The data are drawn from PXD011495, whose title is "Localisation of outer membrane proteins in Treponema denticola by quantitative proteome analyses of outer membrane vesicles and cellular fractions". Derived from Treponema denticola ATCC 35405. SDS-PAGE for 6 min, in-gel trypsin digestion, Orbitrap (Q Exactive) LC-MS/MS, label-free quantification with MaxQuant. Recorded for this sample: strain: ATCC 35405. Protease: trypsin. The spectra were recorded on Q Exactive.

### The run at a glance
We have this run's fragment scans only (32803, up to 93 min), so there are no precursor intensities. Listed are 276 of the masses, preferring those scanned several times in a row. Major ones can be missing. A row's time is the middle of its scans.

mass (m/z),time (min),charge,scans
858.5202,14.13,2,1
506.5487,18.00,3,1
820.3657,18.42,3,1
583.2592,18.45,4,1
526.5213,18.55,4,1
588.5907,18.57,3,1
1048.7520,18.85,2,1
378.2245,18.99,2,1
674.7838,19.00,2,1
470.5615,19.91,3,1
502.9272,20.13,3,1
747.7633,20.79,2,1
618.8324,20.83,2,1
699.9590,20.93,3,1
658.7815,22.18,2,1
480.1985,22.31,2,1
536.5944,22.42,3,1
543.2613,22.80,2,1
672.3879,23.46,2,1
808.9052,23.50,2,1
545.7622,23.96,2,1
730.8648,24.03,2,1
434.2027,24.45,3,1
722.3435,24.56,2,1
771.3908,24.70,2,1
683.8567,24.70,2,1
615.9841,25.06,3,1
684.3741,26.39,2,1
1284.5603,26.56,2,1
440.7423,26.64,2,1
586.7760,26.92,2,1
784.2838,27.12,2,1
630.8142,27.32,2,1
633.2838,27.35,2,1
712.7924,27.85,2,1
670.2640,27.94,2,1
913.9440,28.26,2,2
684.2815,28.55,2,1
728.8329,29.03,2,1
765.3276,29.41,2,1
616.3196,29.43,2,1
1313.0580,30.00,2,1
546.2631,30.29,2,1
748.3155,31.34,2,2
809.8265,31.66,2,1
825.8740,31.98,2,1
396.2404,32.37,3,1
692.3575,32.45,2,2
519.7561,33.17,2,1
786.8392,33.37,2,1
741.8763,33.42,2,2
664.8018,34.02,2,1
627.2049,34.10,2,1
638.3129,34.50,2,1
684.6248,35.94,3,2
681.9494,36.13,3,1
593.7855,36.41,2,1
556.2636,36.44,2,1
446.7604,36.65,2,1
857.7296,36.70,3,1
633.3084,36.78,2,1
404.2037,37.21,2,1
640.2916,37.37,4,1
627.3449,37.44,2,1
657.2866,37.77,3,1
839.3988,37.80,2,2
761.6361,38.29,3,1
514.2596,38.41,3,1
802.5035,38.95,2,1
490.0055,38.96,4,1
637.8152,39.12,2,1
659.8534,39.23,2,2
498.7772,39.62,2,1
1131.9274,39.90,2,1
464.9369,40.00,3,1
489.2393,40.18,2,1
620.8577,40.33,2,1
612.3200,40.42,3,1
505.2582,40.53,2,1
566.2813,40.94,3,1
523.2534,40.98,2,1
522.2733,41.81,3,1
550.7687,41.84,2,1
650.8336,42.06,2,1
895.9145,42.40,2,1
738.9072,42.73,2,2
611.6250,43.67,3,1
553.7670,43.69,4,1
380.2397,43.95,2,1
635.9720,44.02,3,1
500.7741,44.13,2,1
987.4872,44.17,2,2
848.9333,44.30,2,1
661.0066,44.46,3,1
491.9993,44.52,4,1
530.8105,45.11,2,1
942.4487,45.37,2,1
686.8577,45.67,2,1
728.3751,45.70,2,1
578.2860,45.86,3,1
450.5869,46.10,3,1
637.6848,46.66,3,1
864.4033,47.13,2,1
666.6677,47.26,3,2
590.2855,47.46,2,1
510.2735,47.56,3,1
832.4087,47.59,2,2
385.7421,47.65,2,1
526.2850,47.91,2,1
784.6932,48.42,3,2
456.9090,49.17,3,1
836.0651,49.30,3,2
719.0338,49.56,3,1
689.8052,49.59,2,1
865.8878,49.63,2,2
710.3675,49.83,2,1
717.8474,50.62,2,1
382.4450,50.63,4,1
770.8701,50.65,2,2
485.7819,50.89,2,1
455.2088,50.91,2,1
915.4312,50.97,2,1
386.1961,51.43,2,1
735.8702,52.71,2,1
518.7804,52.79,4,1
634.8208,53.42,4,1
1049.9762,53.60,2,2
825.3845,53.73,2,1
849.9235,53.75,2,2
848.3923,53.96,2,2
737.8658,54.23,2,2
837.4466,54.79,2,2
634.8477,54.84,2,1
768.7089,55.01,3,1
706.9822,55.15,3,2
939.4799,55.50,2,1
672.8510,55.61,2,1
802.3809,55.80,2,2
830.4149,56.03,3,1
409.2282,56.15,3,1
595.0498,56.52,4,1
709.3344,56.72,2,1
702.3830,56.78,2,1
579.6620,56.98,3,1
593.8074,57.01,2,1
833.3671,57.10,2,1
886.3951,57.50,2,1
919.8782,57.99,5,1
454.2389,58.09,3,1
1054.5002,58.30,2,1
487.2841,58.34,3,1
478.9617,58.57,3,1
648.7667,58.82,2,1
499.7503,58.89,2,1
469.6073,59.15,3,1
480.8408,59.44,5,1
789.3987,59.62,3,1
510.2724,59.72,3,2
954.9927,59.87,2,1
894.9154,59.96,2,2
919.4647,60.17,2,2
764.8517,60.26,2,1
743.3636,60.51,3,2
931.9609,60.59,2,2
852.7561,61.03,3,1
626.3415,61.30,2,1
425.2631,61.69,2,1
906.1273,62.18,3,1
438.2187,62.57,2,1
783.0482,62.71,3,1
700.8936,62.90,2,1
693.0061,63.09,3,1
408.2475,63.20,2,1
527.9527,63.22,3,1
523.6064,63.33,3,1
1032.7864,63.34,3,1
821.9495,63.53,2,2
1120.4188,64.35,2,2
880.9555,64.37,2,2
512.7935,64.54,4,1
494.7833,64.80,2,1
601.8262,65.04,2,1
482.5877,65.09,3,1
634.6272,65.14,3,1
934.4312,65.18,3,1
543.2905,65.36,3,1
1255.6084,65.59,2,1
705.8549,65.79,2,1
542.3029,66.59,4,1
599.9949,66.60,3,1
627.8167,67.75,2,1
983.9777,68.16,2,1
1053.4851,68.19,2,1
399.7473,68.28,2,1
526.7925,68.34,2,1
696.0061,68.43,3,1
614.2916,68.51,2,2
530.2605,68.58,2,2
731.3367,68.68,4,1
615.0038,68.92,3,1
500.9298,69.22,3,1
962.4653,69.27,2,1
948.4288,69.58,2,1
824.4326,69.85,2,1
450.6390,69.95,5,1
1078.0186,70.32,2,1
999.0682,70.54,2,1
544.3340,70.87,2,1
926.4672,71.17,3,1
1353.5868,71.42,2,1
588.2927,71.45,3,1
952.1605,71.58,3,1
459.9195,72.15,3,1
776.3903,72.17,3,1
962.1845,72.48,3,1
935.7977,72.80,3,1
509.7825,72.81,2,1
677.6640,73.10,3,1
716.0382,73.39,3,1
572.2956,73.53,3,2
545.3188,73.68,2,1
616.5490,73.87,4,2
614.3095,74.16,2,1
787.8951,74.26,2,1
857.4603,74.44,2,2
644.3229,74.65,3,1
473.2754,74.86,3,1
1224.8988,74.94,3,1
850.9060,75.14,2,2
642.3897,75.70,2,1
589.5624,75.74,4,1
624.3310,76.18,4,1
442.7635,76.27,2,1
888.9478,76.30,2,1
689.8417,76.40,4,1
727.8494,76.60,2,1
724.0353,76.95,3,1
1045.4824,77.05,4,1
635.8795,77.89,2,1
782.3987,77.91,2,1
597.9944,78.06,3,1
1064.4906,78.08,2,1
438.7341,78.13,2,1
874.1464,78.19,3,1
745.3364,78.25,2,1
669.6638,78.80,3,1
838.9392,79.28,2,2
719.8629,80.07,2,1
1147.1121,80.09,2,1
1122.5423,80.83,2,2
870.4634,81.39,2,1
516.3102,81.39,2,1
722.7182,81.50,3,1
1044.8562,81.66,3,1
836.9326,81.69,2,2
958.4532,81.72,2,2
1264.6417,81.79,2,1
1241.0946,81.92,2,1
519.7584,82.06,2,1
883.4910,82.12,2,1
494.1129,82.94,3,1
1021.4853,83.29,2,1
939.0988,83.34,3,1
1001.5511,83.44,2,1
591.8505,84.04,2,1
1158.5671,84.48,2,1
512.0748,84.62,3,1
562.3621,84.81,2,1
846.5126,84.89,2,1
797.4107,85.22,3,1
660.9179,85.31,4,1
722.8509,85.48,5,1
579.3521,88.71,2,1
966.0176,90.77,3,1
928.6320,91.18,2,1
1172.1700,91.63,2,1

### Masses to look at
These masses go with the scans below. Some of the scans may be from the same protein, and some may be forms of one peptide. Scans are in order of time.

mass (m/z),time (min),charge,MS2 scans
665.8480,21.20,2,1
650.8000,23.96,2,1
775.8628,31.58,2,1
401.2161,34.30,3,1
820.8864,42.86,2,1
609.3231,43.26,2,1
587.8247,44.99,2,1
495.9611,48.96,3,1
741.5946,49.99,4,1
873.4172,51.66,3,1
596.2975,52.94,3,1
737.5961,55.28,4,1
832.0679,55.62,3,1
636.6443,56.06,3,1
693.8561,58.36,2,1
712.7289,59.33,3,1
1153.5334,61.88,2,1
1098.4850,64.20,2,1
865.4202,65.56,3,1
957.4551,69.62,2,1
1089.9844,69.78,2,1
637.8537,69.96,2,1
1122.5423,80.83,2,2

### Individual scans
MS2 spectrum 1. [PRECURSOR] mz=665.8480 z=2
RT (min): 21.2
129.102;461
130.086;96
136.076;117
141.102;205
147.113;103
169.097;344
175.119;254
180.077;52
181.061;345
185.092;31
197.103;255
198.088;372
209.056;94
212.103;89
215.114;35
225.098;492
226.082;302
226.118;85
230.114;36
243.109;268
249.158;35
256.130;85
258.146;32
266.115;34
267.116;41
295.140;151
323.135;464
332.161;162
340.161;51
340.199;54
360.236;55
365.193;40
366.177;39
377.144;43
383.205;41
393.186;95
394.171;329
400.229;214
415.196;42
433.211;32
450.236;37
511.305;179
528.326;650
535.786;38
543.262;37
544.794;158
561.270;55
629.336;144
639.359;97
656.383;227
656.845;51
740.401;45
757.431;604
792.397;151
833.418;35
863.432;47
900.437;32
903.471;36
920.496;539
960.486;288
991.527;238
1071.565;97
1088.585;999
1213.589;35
Shortlist:
1) QNPAYTQPAGRK - 99%
Protein: Conserved domain protein (TDE_2566, Q73JZ9)
Fragment assignments:
  129.102 y1-18
  130.086 y1-17
  136.076 immonium Y
  141.102 int. PA-28
  147.113 y1
  169.097 int. PA
  212.103 int. NP
  215.114 a2
  225.098 b2-18
  226.082 b2-17
  226.118 int. QP
  230.114 int. TQ
  243.109 b2
  323.135 b3-17
  332.161 int. PAY
  340.161 b3
  360.236 y3
  393.186 b4-18
  394.171 b4-17
  433.211 int. PAYT
  528.326 y5
  535.786 y10-18^2
  544.794 y10^2
  561.270 int. PAYTQ
  639.359 y6-17
  656.383 y6
  656.845 p-18^2
  740.401 y7-17
  757.431 y7
  903.471 y8-17
  920.496 y8
  991.527 y9
  1071.565 y10-17
  1088.585 y10

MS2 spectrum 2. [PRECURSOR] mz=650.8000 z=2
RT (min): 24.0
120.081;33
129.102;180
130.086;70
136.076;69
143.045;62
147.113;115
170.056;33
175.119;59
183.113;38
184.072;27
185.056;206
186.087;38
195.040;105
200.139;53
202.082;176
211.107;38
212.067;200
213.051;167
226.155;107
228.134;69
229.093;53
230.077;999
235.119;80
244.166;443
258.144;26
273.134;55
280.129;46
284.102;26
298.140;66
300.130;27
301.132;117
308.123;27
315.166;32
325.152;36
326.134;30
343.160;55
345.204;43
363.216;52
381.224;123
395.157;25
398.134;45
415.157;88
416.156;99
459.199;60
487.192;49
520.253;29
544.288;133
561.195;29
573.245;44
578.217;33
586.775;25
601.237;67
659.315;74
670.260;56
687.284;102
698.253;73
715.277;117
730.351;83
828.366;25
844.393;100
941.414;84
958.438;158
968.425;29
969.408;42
Shortlist:
1) DNINNADYHPK - 99%
Protein: Conserved domain protein (TDE_2566, Q73JZ9)
Fragment assignments:
  129.102 y1-18
  130.086 y1-17
  136.076 immonium Y
  147.113 y1
  186.087 int. NA
  200.139 int. NI-28
  202.082 a2
  212.067 b2-18
  213.051 b2-17
  226.155 y2-18
  228.134 int. NI
  229.093 int. NN
  230.077 b2
  235.119 int. HP
  244.166 y2
  273.134 int. YH-28
  300.130 int. NNA
  301.132 int. YH
  315.166 a3
  325.152 b3-18
  326.134 b3-17
  343.160 b3
  363.216 y3-18
  381.224 y3
  415.157 int. NNAD
  416.156 int. DYH
  487.192 int. ADYH
  544.288 y4
  659.315 y5
  730.351 y6
  844.393 y7
  941.414 y8-17
  958.438 y8

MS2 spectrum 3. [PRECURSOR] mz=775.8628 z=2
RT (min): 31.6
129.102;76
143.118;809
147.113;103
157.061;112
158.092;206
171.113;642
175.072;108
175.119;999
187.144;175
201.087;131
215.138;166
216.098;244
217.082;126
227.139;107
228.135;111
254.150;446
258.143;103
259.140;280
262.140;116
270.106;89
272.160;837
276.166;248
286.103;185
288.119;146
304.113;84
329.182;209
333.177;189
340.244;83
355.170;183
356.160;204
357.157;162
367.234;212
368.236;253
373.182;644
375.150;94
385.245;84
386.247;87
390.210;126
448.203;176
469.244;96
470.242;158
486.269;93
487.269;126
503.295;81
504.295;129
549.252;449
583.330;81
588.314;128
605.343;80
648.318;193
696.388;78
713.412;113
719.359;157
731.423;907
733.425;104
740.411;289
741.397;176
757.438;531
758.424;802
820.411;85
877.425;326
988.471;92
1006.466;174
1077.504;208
Shortlist:
1) AVSSEAEGTAVTDADK - 99%
Protein: Conserved domain protein (TDE_2566, Q73JZ9)
Fragment assignments:
  129.102 y1-18
  143.118 a2
  147.113 y1
  171.113 b2
  254.150 int. TAV-18
  258.143 b3
  262.140 y2
  270.106 int. SEA-18
  272.160 int. TAV
  286.103 int. SSE-18
  288.119 int. SEA
  304.113 int. SSE
  329.182 int. GTAV
  333.177 y3
  375.150 int. SSEA
  448.203 y4
  549.252 y5
  648.318 y6
  719.359 y7
  820.411 y8
  877.425 y9
  1006.466 y10
  1077.504 y11

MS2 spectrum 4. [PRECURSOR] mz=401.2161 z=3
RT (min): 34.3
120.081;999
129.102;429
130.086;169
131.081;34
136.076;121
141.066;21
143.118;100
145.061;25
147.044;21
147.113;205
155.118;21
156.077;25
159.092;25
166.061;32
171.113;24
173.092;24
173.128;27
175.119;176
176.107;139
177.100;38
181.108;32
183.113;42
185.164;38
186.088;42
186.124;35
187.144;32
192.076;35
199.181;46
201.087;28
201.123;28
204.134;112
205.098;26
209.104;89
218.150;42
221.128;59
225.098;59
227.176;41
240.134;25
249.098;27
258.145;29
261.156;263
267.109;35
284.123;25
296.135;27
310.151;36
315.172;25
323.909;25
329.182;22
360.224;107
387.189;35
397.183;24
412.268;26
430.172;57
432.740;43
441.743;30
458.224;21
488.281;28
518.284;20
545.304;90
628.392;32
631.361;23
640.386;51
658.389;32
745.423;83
Shortlist:
1) FTAHSLGGAVGGK - 99%
Protein: Conserved domain protein (TDE_2566, Q73JZ9)
Fragment assignments:
  120.081 immonium F
  129.102 y1-18
  130.086 y1-17
  131.081 y3^2
  143.118 int. LG-28
  147.113 y1
  171.113 int. LG
  173.092 int. TA
  173.128 int. SL-28
  181.108 int. AH-28
  183.113 int. SL-18
  186.088 int. GGA
  186.124 y2-18
  201.123 int. SL
  204.134 y2
  209.104 int. AH
  221.128 a2
  225.098 int. HS
  240.134 int. SLG-18
  258.145 int. SLG
  261.156 y3
  296.135 int. AHS
  310.151 int. TAH
  360.224 y4
  397.183 int. TAHS
  432.740 y10-18^2
  441.743 y10^2
  488.281 y6
  545.304 y7
  658.389 y8
  745.423 y9

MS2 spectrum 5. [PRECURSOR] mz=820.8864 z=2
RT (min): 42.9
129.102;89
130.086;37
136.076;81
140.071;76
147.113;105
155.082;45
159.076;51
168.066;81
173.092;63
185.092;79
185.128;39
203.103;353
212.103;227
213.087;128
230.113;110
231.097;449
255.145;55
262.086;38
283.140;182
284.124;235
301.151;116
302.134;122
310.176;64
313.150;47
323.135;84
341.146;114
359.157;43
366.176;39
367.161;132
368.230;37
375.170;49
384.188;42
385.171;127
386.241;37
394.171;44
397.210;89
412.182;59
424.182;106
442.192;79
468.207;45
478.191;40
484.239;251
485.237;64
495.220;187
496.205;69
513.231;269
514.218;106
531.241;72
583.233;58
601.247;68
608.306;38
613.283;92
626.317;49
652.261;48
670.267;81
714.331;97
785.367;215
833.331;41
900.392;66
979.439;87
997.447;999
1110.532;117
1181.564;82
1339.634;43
Shortlist:
1) TEAGTAIPDATESSYK - 99%
Protein: Conserved domain protein (TDE_2566, Q73JZ9)
Fragment assignments:
  129.102 y1-18
  130.086 y1-17
  136.076 immonium Y
  147.113 y1
  155.082 int. TA-18
  159.076 int. GT
  173.092 int. TA
  185.128 int. AI
  203.103 a2
  212.103 int. AGT-18
  213.087 b2-18
  230.113 int. AGT
  231.097 b2
  284.124 b3-18
  301.151 int. AGTA
  302.134 b3
  310.176 y2
  341.146 b4-18
  359.157 b4
  385.171 int. PDAT
  397.210 y3
  442.192 b5-18
  484.239 y4
  513.231 b6-18
  514.218 int. PDATE
  531.241 b6
  601.247 int. PDATES
  613.283 y5
  626.317 b7-18
  714.331 y6
  785.367 y7
  900.392 y8
  979.439 y9-18
  997.447 y9
  1110.532 y10
  1181.564 y11
  1339.634 y13

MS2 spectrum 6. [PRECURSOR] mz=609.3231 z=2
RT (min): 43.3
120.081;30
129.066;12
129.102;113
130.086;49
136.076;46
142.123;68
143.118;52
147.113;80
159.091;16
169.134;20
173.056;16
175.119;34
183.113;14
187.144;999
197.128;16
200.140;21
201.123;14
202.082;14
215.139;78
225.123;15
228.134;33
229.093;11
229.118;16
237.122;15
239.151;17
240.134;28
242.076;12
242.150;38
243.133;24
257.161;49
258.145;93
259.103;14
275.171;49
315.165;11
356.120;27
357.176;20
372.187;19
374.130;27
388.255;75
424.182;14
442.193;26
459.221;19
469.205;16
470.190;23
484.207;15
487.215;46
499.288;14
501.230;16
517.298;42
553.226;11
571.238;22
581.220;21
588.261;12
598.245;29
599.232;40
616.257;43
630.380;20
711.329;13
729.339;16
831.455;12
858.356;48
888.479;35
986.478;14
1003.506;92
Shortlist:
1) TIDGSNLEIQK - 99%
Protein: Conserved domain protein (TDE_2566, Q73JZ9)
Fragment assignments:
  129.102 y1-18
  130.086 y1-17
  147.113 y1
  173.056 int. DG
  187.144 a2
  197.128 b2-18
  200.140 int. NL-28
  201.123 int. ID-28
  202.082 int. SN
  215.139 b2
  225.123 int. LE-18
  228.134 int. NL
  229.118 int. ID
  242.150 int. IQ
  243.133 int. LE
  257.161 y2-18
  258.145 y2-17
  259.103 int. GSN
  275.171 y2
  315.165 int. SNL
  357.176 int. NLE
  372.187 int. GSNL
  374.130 int. DGSN
  388.255 y3
  499.288 y4-18
  517.298 y4
  571.238 b6-17
  588.261 b6
  630.380 y5
  831.455 y7
  888.479 y8
  986.478 y9-17
  1003.506 y9

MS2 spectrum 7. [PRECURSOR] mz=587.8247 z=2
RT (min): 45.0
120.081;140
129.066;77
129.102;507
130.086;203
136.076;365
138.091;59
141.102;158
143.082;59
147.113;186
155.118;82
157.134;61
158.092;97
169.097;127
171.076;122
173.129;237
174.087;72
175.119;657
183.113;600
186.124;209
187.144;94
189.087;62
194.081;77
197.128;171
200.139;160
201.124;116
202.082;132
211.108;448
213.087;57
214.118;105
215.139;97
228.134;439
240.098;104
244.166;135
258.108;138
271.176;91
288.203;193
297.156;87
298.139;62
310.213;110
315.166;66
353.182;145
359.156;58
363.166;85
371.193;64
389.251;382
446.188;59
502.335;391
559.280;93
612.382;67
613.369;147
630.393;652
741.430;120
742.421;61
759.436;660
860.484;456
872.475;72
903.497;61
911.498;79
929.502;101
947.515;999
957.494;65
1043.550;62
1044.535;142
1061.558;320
Shortlist:
1) LNSTEQLTLR - 99%
Protein: Conserved domain protein (TDE_2566, Q73JZ9)
Fragment assignments:
  158.092 y1-17
  171.076 int. ST-18
  174.087 int. NS-28
  175.119 y1
  187.144 int. LT-28
  189.087 int. ST
  197.128 int. LT-18
  200.139 a2
  202.082 int. NS
  211.108 b2-17
  215.139 int. LT
  228.134 b2
  240.098 int. EQ-18
  258.108 int. EQ
  271.176 y2-17
  288.203 y2
  297.156 b3-18
  298.139 b3-17
  315.166 b3
  353.182 int. EQL-18
  359.156 int. TEQ
  371.193 int. EQL
  389.251 y3
  446.188 int. STEQ
  502.335 y4
  612.382 y5-18
  613.369 y5-17
  630.393 y5
  741.430 y6-18
  759.436 y6
  860.484 y7
  929.502 y8-18
  947.515 y8
  1043.550 y9-18
  1044.535 y9-17
  1061.558 y9

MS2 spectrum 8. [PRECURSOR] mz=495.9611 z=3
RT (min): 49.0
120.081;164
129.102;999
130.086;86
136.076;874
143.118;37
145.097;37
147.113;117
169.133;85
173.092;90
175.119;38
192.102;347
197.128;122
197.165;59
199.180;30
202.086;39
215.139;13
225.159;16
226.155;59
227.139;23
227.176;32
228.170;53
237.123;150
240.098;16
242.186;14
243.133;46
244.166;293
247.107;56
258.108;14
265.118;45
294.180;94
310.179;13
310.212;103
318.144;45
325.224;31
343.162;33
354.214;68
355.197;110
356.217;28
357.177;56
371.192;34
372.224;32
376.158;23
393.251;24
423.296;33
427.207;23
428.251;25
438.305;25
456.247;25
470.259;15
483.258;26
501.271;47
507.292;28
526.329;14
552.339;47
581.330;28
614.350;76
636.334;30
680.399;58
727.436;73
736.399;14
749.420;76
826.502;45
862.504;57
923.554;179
Shortlist:
1) YTAVKPVILEQPK - 99%
Protein: Conserved domain protein (TDE_2566, Q73JZ9)
Fragment assignments:
  129.102 y1-18
  130.086 y1-17
  136.076 immonium Y
  145.097 int. TA-28
  147.113 y1
  169.133 int. PV-28
  173.092 int. TA
  197.128 int. PV
  199.180 int. IL-28
  215.139 int. LE-28
  226.155 y2-18
  227.139 y2-17
  227.176 int. IL
  228.170 int. VK
  237.123 a2
  240.098 int. EQ-18
  243.133 int. LE
  244.166 y2
  247.107 b2-18
  258.108 int. EQ
  265.118 b2
  310.212 int. PVI
  318.144 b3-18
  325.224 int. VKP
  354.214 y3-18
  355.197 y3-17
  356.217 int. ILE
  371.192 int. LEQ
  372.224 y3
  423.296 int. PVIL
  428.251 b8-17^2
  438.305 int. KPVI
  483.258 y4-18
  501.271 y4
  526.329 y9^2
  552.339 int. PVILE
  614.350 y5
  680.399 int. PVILEQ
  727.436 y6
  826.502 y7
  923.554 y8

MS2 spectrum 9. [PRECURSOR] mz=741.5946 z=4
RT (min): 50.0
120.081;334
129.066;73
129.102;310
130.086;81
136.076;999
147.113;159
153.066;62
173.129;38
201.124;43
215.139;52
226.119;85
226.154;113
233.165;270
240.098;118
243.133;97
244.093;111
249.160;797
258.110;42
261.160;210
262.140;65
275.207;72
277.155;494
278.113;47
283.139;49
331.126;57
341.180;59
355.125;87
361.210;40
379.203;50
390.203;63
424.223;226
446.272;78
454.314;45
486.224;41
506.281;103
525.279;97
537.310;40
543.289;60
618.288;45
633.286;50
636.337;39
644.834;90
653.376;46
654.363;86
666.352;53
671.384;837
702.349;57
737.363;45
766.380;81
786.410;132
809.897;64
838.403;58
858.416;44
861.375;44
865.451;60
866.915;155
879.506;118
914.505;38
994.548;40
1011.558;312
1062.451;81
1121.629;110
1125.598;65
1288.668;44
Shortlist:
1) YLFLEQDSSM(ox)GGSGADYNPKDPQGNKK with an M+1 precursor - 99%
Protein: Conserved domain protein (TDE_2566, Q73JZ9)
Fragment assignments:
  120.081 immonium F
  129.066 int. GA
  129.102 y1-18
  130.086 y1-17
  136.076 immonium Y
  147.113 y1
  215.139 int. LE-28
  226.119 int. PQ
  226.154 int. PK
  233.165 int. LF-28
  240.098 int. EQ-18
  243.133 int. LE
  244.093 int. QD
  249.160 a2
  258.110 int. EQ
  261.160 int. LF
  275.207 y2
  277.155 b2
  278.113 int. YN
  283.139 int. PQG
  331.126 int. QDS
  341.180 int. PKD
  390.203 int. FLE
  424.223 b3
  446.272 y4
  506.281 y9^2
  525.279 int. PQGNK
  537.310 b4
  644.834 y11^2
  654.363 y6-17
  666.352 b5
  671.384 y6
  702.349 y12^2
  766.380 y14^2
  786.410 y7
  809.897 y15^2
  838.403 y16^2
  866.915 y17^2
  914.505 y8
  1011.558 y9
  1125.598 y10
  1288.668 y11

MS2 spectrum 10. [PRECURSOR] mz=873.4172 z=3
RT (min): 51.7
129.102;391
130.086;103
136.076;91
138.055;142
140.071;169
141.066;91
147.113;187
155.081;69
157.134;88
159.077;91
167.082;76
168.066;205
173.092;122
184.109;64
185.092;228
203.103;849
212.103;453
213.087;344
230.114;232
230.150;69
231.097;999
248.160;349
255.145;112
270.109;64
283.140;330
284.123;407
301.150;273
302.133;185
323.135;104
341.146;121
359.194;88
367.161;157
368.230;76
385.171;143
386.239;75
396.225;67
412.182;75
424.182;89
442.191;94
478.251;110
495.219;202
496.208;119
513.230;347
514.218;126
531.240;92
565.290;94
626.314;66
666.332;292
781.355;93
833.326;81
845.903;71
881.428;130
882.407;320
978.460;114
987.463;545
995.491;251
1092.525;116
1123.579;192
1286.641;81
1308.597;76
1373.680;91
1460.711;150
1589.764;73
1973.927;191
Shortlist:
1) TEAGTAIPDATESSYKITDTSTETK with an M+1 precursor - 99%
Protein: Conserved domain protein (TDE_2566, Q73JZ9)
Fragment assignments:
  129.102 y1-18
  130.086 y1-17
  136.076 immonium Y
  141.066 int. GT-18
  147.113 y1
  155.081 int. TA-18
  159.077 int. GT
  173.092 int. TA
  203.103 a2
  212.103 int. AGT-18
  213.087 b2-18
  230.114 int. AGT
  230.150 y2-18
  231.097 b2
  248.160 y2
  283.140 y5^2
  284.123 b3-18
  301.150 int. AGTA
  302.133 b3
  341.146 b4-18
  359.194 y3-18
  385.171 int. PDAT
  442.191 b5-18
  478.251 y4
  513.230 b6-18
  531.240 b6
  565.290 y5
  626.314 b7-18
  666.332 y6
  781.355 y7
  845.903 y15^2
  881.428 y16^2
  882.407 y8
  978.460 y9-17
  987.463 y18^2
  995.491 y9
  1123.579 y10
  1286.641 y11
  1373.680 y12
  1460.711 y13
  1589.764 y14
  1973.927 y18

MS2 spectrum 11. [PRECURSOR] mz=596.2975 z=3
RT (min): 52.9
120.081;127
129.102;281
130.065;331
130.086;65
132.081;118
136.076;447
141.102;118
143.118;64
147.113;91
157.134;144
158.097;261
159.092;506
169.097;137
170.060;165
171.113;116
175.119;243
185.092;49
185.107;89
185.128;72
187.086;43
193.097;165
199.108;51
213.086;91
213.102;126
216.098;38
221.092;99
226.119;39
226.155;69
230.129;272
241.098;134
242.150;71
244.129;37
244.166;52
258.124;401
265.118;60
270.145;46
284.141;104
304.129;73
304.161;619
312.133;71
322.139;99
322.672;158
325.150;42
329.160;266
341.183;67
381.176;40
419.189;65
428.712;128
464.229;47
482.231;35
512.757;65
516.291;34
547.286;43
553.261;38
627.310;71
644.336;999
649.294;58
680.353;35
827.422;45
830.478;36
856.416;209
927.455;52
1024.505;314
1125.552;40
Shortlist:
1) WAAIGYTPAPDPKDER - 99%
Protein: Conserved domain protein (TDE_2566, Q73JZ9)
Fragment assignments:
  136.076 immonium Y
  141.102 int. PA-28
  143.118 int. IG-28
  157.134 int. AI-28
  159.092 immonium W
  169.097 int. PA
  171.113 int. IG
  175.119 y1
  185.092 int. PD-28
  185.128 int. AI
  193.097 int. GY-28
  199.108 int. TP
  213.086 int. PD
  221.092 int. GY
  226.155 int. PK
  230.129 a2
  242.150 int. AIG
  244.129 int. KD
  258.124 b2
  265.118 int. YT
  270.145 int. TPA
  304.129 int. GYT-18
  304.161 y2
  322.139 int. GYT
  322.672 y5^2
  329.160 b3
  341.183 int. DPK
  381.176 int. PAPD
  419.189 y3
  428.712 y7^2
  464.229 y8^2
  512.757 y9^2
  547.286 y4
  553.261 int. PDPKD
  627.310 y5-17
  644.336 y5
  856.416 y7
  927.455 y8
  1024.505 y9
  1125.552 y10

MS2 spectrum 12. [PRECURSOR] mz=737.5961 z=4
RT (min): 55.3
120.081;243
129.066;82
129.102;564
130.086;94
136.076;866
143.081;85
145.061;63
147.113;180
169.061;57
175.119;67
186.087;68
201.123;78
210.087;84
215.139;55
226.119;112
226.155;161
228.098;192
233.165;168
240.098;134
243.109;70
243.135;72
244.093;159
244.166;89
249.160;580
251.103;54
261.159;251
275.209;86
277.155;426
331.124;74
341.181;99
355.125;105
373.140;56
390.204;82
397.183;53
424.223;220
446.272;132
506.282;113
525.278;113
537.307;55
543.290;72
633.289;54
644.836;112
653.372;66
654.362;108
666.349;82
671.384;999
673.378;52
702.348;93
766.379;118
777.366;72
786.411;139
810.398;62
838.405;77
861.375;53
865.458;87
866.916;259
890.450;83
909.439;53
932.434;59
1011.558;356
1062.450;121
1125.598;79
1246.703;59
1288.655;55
Shortlist:
1) YLFLEQDSSMGGSGADYNPKDPQGNKK with an M+1 precursor - 99%
Protein: Conserved domain protein (TDE_2566, Q73JZ9)
Fragment assignments:
  120.081 immonium F
  129.066 int. GA
  129.102 y1-18
  130.086 y1-17
  136.076 immonium Y
  145.061 int. GS
  147.113 y1
  186.087 int. QG
  215.139 int. LE-28
  226.119 int. PQ
  226.155 int. PK
  233.165 int. LF-28
  243.135 int. LE
  244.093 int. QD
  249.160 a2
  261.159 int. LF
  275.209 y2
  277.155 b2
  331.124 int. QDS
  341.181 int. PKD
  390.204 int. FLE
  397.183 int. PQGN
  424.223 b3
  446.272 y4
  506.282 y9^2
  525.278 int. PQGNK
  537.307 b4
  644.836 y11^2
  654.362 y6-17
  666.349 b5
  671.384 y6
  702.348 y12^2
  766.379 y14^2
  786.411 y7
  838.405 y16^2
  866.916 y17^2
  909.439 b7
  932.434 y18^2
  1011.558 y9
  1125.598 y10
  1288.655 y11

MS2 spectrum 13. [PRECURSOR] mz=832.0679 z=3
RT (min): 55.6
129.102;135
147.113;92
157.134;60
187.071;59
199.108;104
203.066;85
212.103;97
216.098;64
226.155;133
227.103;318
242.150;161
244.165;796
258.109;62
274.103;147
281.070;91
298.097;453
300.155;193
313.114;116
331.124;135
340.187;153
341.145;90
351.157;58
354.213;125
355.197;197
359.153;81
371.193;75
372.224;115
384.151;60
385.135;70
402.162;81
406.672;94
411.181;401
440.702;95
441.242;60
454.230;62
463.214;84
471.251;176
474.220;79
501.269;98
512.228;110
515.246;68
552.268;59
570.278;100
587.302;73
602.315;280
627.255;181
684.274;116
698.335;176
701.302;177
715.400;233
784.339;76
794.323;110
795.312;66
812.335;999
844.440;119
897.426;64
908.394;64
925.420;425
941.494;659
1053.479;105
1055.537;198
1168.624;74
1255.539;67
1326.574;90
Shortlist:
1) C(cam)HITDGQIQSDALNPEITEQPK - 99%
Protein: Conserved domain protein (TDE_2566, Q73JZ9)
Fragment assignments:
  129.102 y1-18
  147.113 y1
  187.071 int. DA
  199.108 int. PE-28
  203.066 int. SD
  212.103 int. NP
  216.098 int. QS
  226.155 y2-18
  227.103 int. PE
  242.150 int. QI
  244.165 y2
  258.109 int. EQ
  274.103 int. TDG
  298.097 b2
  300.155 int. DAL
  313.114 int. QSD-18
  331.124 int. QSD
  340.187 int. PEI
  341.145 int. NPE
  354.213 y3-18
  355.197 y3-17
  359.153 int. TEQ
  372.224 y3
  402.162 int. TDGQ
  406.672 b7^2
  411.181 b3
  454.230 int. LNPE
  463.214 b8^2
  471.251 y8^2
  501.269 y4
  512.228 b4
  570.278 int. PEITE
  602.315 y5
  627.255 b5
  684.274 b6
  698.335 int. PEITEQ
  715.400 y6
  784.339 a7
  794.323 b7-18
  795.312 b7-17
  812.335 b7
  844.440 y7
  897.426 a8
  908.394 b8-17
  925.420 b8
  941.494 y8
  1053.479 b9
  1055.537 y9
  1168.624 y10
  1255.539 b11
  1326.574 b12

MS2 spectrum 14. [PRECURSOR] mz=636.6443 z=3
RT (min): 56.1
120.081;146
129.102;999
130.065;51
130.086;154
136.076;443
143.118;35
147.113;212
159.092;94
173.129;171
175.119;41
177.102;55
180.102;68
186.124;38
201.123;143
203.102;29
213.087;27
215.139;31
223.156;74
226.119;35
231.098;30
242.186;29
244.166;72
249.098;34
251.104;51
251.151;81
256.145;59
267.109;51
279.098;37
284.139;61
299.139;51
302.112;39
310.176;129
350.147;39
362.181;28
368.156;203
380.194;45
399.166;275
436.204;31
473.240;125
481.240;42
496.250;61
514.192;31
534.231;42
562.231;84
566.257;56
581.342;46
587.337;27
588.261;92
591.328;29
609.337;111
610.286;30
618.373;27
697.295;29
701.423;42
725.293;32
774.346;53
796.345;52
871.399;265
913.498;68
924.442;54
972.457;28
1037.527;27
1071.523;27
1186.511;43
Shortlist:
1) IKTEHIEADPWDYYK - 99%
Protein: Conserved domain protein (TDE_2566, Q73JZ9)
Fragment assignments:
  129.102 y1-18
  130.086 y1-17
  136.076 immonium Y
  147.113 y1
  159.092 immonium W
  242.186 b2
  310.176 y2
  350.147 int. TEH-18
  362.181 int. EHI-18
  368.156 int. TEH
  380.194 int. EHI
  399.166 int. DPW
  436.204 y6^2
  473.240 y3
  481.240 int. TEHI
  496.250 int. KTEH
  514.192 int. DPWD
  562.231 int. PWDY
  581.342 a5
  588.261 y4
  591.328 b5-18
  609.337 b5
  725.293 int. PWDYY
  774.346 y5
  871.399 y6
  1037.527 b9
  1186.511 y9

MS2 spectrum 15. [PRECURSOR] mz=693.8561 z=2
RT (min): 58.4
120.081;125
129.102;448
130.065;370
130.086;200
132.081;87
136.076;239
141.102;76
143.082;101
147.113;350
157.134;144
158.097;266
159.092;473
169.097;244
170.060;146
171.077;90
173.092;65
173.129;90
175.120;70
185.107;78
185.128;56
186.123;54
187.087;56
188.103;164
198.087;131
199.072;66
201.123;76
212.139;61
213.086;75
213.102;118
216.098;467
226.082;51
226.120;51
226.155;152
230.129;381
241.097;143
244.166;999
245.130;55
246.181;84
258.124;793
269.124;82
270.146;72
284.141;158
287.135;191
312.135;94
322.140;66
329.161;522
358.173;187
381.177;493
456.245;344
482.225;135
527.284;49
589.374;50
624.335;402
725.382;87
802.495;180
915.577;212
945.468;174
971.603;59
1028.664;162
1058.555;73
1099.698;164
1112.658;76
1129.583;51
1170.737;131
Against scan 11, this peptide measures about 400.17 Da lighter. Shared peaks include scan 11's b2 and b3. Moved by the same mass: that scan's y4 to 147.113 (y1 here), y5 to 244.166 (y2 here), y7 to 456.245 (y4 here), y8 to 527.284 (y5 here), y9 to 624.335 (y6 here).
Shortlist:
1) WAAIGYTPAPDPK - 99%
Protein: Conserved domain protein (TDE_2566, Q73JZ9)
Fragment assignments:
  129.102 y1-18
  130.086 y1-17
  136.076 immonium Y
  141.102 int. PA-28
  143.082 int. AA
  147.113 y1
  157.134 int. AI-28
  159.092 immonium W
  169.097 int. PA
  185.128 int. AI
  213.086 int. PD
  226.155 y2-18
  230.129 a2
  244.166 y2
  258.124 b2
  270.146 int. TPA
  322.140 int. GYT
  329.161 b3
  381.177 int. PAPD
  456.245 y4
  527.284 y5
  624.335 y6
  725.382 y7
  945.468 y9
  1058.555 y10
  1129.583 y11
Probably co-isolated: NTAALIGRPFVVK/2 at m/z 693.41, with b2 216.098, y2 246.181, b3 287.135, b4 358.173, y5 589.374, y7 802.495, y8 915.577, y9 1028.664, y10 1099.698, y11 1170.737

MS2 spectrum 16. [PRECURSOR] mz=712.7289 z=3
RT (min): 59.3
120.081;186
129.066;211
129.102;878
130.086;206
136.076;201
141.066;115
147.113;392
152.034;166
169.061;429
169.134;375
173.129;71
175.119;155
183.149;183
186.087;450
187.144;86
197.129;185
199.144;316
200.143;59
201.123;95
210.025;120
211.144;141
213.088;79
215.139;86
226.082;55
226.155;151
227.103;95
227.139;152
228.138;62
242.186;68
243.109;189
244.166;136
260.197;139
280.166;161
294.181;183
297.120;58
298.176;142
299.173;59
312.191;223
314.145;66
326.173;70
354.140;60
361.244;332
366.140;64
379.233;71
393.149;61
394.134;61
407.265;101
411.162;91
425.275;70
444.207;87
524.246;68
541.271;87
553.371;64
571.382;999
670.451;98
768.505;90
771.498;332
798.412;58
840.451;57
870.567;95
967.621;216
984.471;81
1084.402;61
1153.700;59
Shortlist:
1) GQGGQANLKEGEPVTVPITLK - 99%
Protein: Conserved domain protein (TDE_2566, Q73JZ9)
Fragment assignments:
  129.102 y1-18
  130.086 y1-17
  147.113 y1
  169.061 b2-17
  186.087 b2
  226.082 b3-17
  242.186 y2-18
  243.109 b3
  260.197 y2
  280.166 int. PVT-18
  294.181 int. PIT-18
  298.176 int. PVT
  299.173 int. ANL
  312.191 int. PIT
  314.145 int. QAN
  326.173 int. EPV
  361.244 y3
  411.162 b5-17
  425.275 int. PITL
  444.207 int. KEGE
  553.371 y5-18
  571.382 y5
  670.451 y6
  771.498 y7
  870.567 y8
  967.621 y9

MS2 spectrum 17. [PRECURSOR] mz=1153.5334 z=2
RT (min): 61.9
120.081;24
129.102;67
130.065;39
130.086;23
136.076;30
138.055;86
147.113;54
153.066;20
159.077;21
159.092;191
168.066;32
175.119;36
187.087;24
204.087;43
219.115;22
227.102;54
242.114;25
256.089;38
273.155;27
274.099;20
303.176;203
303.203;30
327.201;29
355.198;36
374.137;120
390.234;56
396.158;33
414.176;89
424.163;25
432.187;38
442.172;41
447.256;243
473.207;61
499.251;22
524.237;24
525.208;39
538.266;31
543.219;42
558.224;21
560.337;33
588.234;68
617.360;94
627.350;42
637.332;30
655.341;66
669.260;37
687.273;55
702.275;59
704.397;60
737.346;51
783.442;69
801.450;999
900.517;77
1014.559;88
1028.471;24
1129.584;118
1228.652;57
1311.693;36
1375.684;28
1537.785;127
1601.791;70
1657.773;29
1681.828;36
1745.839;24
Shortlist:
1) EGSWTGSPEM(ox)VDNVPSGIGSGVK - 99%
Protein: Conserved domain protein (TDE_2566, Q73JZ9)
Fragment assignments:
  129.102 y1-18
  130.086 y1-17
  147.113 y1
  159.077 a2
  159.092 immonium W
  227.102 int. PE
  242.114 int. GSP
  256.089 b3-18
  274.099 b3
  303.203 y3
  355.198 int. PSGI
  374.137 int. PEM(ox)
  390.234 y4
  432.187 int. GSWT
  442.172 b4-18
  447.256 y5
  473.207 int. PEM(ox)V
  499.251 int. PSGIGS
  543.219 b5-18
  560.337 y6
  588.234 int. PEM(ox)VD
  617.360 y7
  687.273 b7-18
  702.275 int. PEM(ox)VDN
  704.397 y8
  783.442 y9-18
  801.450 y9
  900.517 y10
  1014.559 y11
  1129.584 y12
  1228.652 y13
  1311.693 y14-64
  1375.684 y14
  1537.785 y16-64
  1601.791 y16
  1681.828 y18-64
  1745.839 y18

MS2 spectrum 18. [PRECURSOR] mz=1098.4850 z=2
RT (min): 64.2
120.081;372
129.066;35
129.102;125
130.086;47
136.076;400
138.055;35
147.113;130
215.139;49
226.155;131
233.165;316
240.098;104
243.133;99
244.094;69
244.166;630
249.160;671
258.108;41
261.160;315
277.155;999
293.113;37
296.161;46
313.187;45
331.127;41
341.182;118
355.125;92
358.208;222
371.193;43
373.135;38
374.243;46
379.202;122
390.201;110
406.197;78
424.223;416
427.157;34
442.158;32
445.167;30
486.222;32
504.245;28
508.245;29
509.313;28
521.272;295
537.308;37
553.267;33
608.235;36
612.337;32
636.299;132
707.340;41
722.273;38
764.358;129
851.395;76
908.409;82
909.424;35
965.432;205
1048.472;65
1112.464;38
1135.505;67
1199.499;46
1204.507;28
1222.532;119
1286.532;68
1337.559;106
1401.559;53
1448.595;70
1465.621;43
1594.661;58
Shortlist:
1) YLFLEQDSSM(ox)GGSGADYNPK with an M+1 precursor - 99%
Protein: Conserved domain protein (TDE_2566, Q73JZ9)
Fragment assignments:
  120.081 immonium F
  129.066 int. GA
  129.102 y1-18
  130.086 y1-17
  136.076 immonium Y
  147.113 y1
  215.139 int. LE-28
  226.155 y2-18
  233.165 int. LF-28
  240.098 int. EQ-18
  243.133 int. LE
  244.094 int. QD
  244.166 y2
  249.160 a2
  258.108 int. EQ
  261.160 int. LF
  277.155 b2
  331.127 int. QDS
  341.182 y3-17
  355.125 int. EQD-18
  358.208 y3
  371.193 int. LEQ
  373.135 int. EQD
  374.243 int. LFL
  390.201 int. FLE
  424.223 b3
  486.222 int. LEQD
  504.245 y4-17
  509.313 a4
  521.272 y4
  537.308 b4
  636.299 y5
  707.340 y6
  764.358 y7
  851.395 y8
  908.409 y9
  965.432 y10
  1048.472 y11-64
  1112.464 y11
  1135.505 y12-64
  1199.499 y12
  1222.532 y13-64
  1286.532 y13
  1337.559 y14-64
  1401.559 y14
  1465.621 y15-64
  1594.661 y16-64

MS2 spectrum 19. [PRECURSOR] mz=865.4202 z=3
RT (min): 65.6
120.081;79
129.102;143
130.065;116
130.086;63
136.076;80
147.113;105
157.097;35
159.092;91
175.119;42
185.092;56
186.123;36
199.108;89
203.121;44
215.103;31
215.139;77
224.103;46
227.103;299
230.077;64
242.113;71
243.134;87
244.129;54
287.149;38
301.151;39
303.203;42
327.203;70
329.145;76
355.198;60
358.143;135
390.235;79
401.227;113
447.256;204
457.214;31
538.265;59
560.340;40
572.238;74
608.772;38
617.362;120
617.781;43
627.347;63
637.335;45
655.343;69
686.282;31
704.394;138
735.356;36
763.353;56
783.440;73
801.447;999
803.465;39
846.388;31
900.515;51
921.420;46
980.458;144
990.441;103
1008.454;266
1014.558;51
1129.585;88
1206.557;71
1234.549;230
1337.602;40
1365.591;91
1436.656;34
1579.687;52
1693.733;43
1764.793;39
Shortlist:
1) FREGSWTGSPEMVDNVPSGIGSGVK with an M+1 precursor - 99%
Protein: Conserved domain protein (TDE_2566, Q73JZ9)
Fragment assignments:
  120.081 immonium F
  129.102 y1-18
  130.086 y1-17
  147.113 y1
  157.097 int. GV
  159.092 immonium W
  185.092 int. SP
  199.108 int. PE-28
  215.103 int. VD
  224.103 int. GSP-18
  227.103 int. PE
  230.077 int. DN
  242.113 int. GSP
  244.129 int. SGV
  287.149 b2-17
  301.151 int. GSGV
  303.203 y3
  329.145 int. VDN
  355.198 int. PSGI
  358.143 int. PEM
  390.235 y4
  401.227 y9^2
  447.256 y5
  457.214 int. PEMV
  560.340 y6
  572.238 int. PEMVD
  608.772 b11-18^2
  617.362 y7
  617.781 b11^2
  686.282 int. PEMVDN
  704.394 y8
  735.356 a6
  763.353 b6
  783.440 y9-18
  801.447 y9
  846.388 b7-18
  900.515 y10
  921.420 b8
  980.458 a9
  990.441 b9-18
  1008.454 b9
  1014.558 y11
  1129.585 y12
  1206.557 a11
  1234.549 b11
  1337.602 a12
  1365.591 b12
  1579.687 b14
  1693.733 b15

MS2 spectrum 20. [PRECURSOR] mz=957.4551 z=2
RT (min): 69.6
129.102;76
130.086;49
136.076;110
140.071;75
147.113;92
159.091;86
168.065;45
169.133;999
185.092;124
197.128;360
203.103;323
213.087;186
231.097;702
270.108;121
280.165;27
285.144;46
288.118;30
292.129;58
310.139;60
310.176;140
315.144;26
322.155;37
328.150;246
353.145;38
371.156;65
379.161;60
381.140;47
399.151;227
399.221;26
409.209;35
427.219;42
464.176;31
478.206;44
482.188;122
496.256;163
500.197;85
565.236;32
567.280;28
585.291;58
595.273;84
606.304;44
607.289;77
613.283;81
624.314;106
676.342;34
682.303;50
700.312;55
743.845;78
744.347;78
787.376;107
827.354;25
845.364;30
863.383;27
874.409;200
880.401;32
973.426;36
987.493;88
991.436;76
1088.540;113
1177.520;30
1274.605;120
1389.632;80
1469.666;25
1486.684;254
Shortlist:
1) TEPVPDGETLSYQWYK with an M+1 precursor - 99%
Protein: Conserved domain protein (TDE_2566, Q73JZ9)
Fragment assignments:
  129.102 y1-18
  130.086 y1-17
  136.076 immonium Y
  147.113 y1
  159.091 immonium W
  169.133 int. PV-28
  197.128 int. PV
  203.103 a2
  213.087 b2-18
  231.097 b2
  270.108 int. PDG
  288.118 int. GET
  292.129 int. YQ
  310.139 b3-18
  310.176 y2
  315.144 int. QW
  328.150 b3
  379.161 int. SYQ
  399.151 int. PDGE
  399.221 a4
  409.209 b4-18
  427.219 b4
  478.206 int. YQW
  496.256 y3
  500.197 int. PDGET
  565.236 int. SYQW
  595.273 int. PVPDGE
  606.304 y4-18
  607.289 y4-17
  613.283 int. PDGETL
  624.314 y4
  743.845 y12^2
  744.347 y12^2 13C
  787.376 y5
  874.409 y6
  987.493 y7
  1088.540 y8
  1274.605 y10
  1389.632 y11
  1469.666 y12-17
  1486.684 y12

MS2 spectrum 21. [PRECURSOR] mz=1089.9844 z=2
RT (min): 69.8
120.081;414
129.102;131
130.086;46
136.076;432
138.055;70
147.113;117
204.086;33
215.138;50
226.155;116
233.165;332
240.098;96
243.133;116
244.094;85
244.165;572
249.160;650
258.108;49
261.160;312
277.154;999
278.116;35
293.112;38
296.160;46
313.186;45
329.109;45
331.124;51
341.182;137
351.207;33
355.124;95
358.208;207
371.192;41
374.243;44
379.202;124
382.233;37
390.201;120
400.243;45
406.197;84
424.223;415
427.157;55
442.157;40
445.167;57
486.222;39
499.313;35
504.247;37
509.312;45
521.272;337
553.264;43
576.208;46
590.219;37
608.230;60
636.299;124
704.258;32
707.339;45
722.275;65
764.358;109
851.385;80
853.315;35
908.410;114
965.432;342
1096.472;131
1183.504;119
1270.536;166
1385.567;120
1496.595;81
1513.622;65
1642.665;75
Shortlist:
1) YLFLEQDSSMGGSGADYNPK - 99%
Protein: Conserved domain protein (TDE_2566, Q73JZ9)
Fragment assignments:
  120.081 immonium F
  129.102 y1-18
  130.086 y1-17
  136.076 immonium Y
  147.113 y1
  215.138 int. LE-28
  226.155 y2-18
  233.165 int. LF-28
  240.098 int. EQ-18
  243.133 int. LE
  244.094 int. QD
  244.165 y2
  249.160 a2
  258.108 int. EQ
  261.160 int. LF
  277.154 b2
  278.116 int. YN
  331.124 int. QDS
  341.182 y3-17
  358.208 y3
  371.192 int. LEQ
  374.243 int. LFL
  390.201 int. FLE
  424.223 b3
  486.222 int. LEQD
  504.247 y4-17
  521.272 y4
  636.299 y5
  707.339 y6
  764.358 y7
  851.385 y8
  908.410 y9
  965.432 y10
  1096.472 y11
  1183.504 y12
  1270.536 y13
  1385.567 y14
  1496.595 y15-17
  1513.622 y15
  1642.665 y16

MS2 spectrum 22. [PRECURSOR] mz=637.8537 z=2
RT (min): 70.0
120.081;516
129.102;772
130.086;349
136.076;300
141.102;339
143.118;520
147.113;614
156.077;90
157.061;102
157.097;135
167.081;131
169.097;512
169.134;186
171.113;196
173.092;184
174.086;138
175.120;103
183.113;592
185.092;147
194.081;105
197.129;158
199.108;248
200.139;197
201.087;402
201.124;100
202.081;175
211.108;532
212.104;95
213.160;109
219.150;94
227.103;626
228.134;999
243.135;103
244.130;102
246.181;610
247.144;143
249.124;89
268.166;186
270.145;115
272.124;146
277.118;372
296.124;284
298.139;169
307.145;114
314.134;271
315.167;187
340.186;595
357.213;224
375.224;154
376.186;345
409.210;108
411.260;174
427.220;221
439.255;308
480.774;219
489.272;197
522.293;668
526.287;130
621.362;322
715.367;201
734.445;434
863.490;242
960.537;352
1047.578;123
Shortlist:
1) LNSPELVFEVK - 99%
Protein: Conserved domain protein (TDE_2566, Q73JZ9)
Fragment assignments:
  120.081 immonium F
  129.102 y1-18
  130.086 y1-17
  147.113 y1
  200.139 a2
  211.108 b2-17
  228.134 b2
  246.181 y2
  296.124 int. SPE-18
  298.139 b3-17
  314.134 int. SPE
  315.167 b3
  340.186 int. PEL
  357.213 y3-18
  375.224 y3
  376.186 int. VFE
  427.220 int. SPEL
  439.255 int. PELV
  480.774 y8^2
  489.272 int. ELVF
  522.293 y4
  621.362 y5
  715.367 int. PELVFE
  734.445 y6
  863.490 y7
  960.537 y8
  1047.578 y9

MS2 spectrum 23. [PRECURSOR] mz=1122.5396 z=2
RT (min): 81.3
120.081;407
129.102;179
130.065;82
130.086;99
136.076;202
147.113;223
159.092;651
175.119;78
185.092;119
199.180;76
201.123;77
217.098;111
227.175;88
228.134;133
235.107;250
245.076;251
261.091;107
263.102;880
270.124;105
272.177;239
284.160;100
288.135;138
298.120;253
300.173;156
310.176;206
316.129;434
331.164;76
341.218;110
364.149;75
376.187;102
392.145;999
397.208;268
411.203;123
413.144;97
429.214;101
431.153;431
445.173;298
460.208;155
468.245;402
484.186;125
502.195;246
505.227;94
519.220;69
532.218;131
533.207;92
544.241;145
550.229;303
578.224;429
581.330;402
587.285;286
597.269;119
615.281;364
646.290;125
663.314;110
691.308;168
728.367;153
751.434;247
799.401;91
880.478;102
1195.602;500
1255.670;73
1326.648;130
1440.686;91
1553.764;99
Shortlist:
1) FDEWILNMPSMEGIIASYK - 99%
Protein: Conserved domain protein (TDE_2566, Q73JZ9)
Fragment assignments:
  120.081 immonium F
  129.102 y1-18
  130.086 y1-17
  136.076 immonium Y
  147.113 y1
  159.092 immonium W
  185.092 int. PS
  199.180 int. IL-28
  227.175 int. IL
  228.134 int. LN
  235.107 a2
  245.076 int. DE
  261.091 int. ME
  263.102 b2
  272.177 int. WI-28
  288.135 int. EW-28
  298.120 int. EW-18
  300.173 int. WI
  310.176 y2
  316.129 int. EW
  341.218 int. ILN
  364.149 a3
  392.145 b3
  397.208 y3
  411.203 int. EWI-18
  413.144 int. DEW-18
  429.214 int. EWI
  431.153 int. DEW
  445.173 int. PSME
  468.245 y4
  502.195 int. PSMEG
  544.241 int. DEWI
  550.229 a4
  578.224 b4
  581.330 y5
  615.281 int. PSMEGI
  663.314 a5
  691.308 b5
  751.434 y7
  880.478 y8
  1195.602 y11
  1326.648 y12
  1440.686 y13
  1553.764 y14

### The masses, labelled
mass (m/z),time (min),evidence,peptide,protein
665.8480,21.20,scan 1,QNPAYTQPAGRK,Conserved domain protein (Q73JZ9)
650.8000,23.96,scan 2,DNINNADYHPK,Conserved domain protein (Q73JZ9)
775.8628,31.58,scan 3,AVSSEAEGTAVTDADK,Conserved domain protein (Q73JZ9)
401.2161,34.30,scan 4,FTAHSLGGAVGGK,Conserved domain protein (Q73JZ9)
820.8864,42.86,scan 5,TEAGTAIPDATESSYK,Conserved domain protein (Q73JZ9)
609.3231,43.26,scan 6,TIDGSNLEIQK,Conserved domain protein (Q73JZ9)
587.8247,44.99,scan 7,LNSTEQLTLR,Conserved domain protein (Q73JZ9)
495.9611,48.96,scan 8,YTAVKPVILEQPK,Conserved domain protein (Q73JZ9)
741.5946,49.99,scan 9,YLFLEQDSSM(ox)GGSGADYNPKDPQGNKK with an M+1 precursor,Conserved domain protein (Q73JZ9)
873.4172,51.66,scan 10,TEAGTAIPDATESSYKITDTSTETK with an M+1 precursor,Conserved domain protein (Q73JZ9)
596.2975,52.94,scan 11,WAAIGYTPAPDPKDER,Conserved domain protein (Q73JZ9)
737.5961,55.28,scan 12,YLFLEQDSSMGGSGADYNPKDPQGNKK with an M+1 precursor,Conserved domain protein (Q73JZ9)
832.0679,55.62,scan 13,C(cam)HITDGQIQSDALNPEITEQPK,Conserved domain protein (Q73JZ9)
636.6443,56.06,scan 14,IKTEHIEADPWDYYK,Conserved domain protein (Q73JZ9)
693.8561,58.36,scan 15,WAAIGYTPAPDPK,Conserved domain protein (Q73JZ9)
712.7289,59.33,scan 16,GQGGQANLKEGEPVTVPITLK,Conserved domain protein (Q73JZ9)
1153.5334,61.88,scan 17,EGSWTGSPEM(ox)VDNVPSGIGSGVK,Conserved domain protein (Q73JZ9)
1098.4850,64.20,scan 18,YLFLEQDSSM(ox)GGSGADYNPK with an M+1 precursor,Conserved domain protein (Q73JZ9)
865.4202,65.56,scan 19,FREGSWTGSPEMVDNVPSGIGSGVK with an M+1 precursor,Conserved domain protein (Q73JZ9)
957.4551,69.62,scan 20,TEPVPDGETLSYQWYK with an M+1 precursor,Conserved domain protein (Q73JZ9)
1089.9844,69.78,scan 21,YLFLEQDSSMGGSGADYNPK,Conserved domain protein (Q73JZ9)
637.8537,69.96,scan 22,LNSPELVFEVK,Conserved domain protein (Q73JZ9)
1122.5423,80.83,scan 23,FDEWILNMPSMEGIIASYK,Conserved domain protein (Q73JZ9)

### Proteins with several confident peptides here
- Scans 1, 2, 3, 4, 5, 6, 7, 8, 9, 10, 11, 12, 13, 14, 15, 16, 17, 18, 19, 20, 21, 22 and 23: 21 peptides of Conserved domain protein (TDE_2566, Q73JZ9). These scans cover residues 102-160, 165-179, 196-239, 256-271, 277-289, 366-388, 416-428, 434-460, 465-489, 516-537, 543-552 and 570-585 of its 951 residues.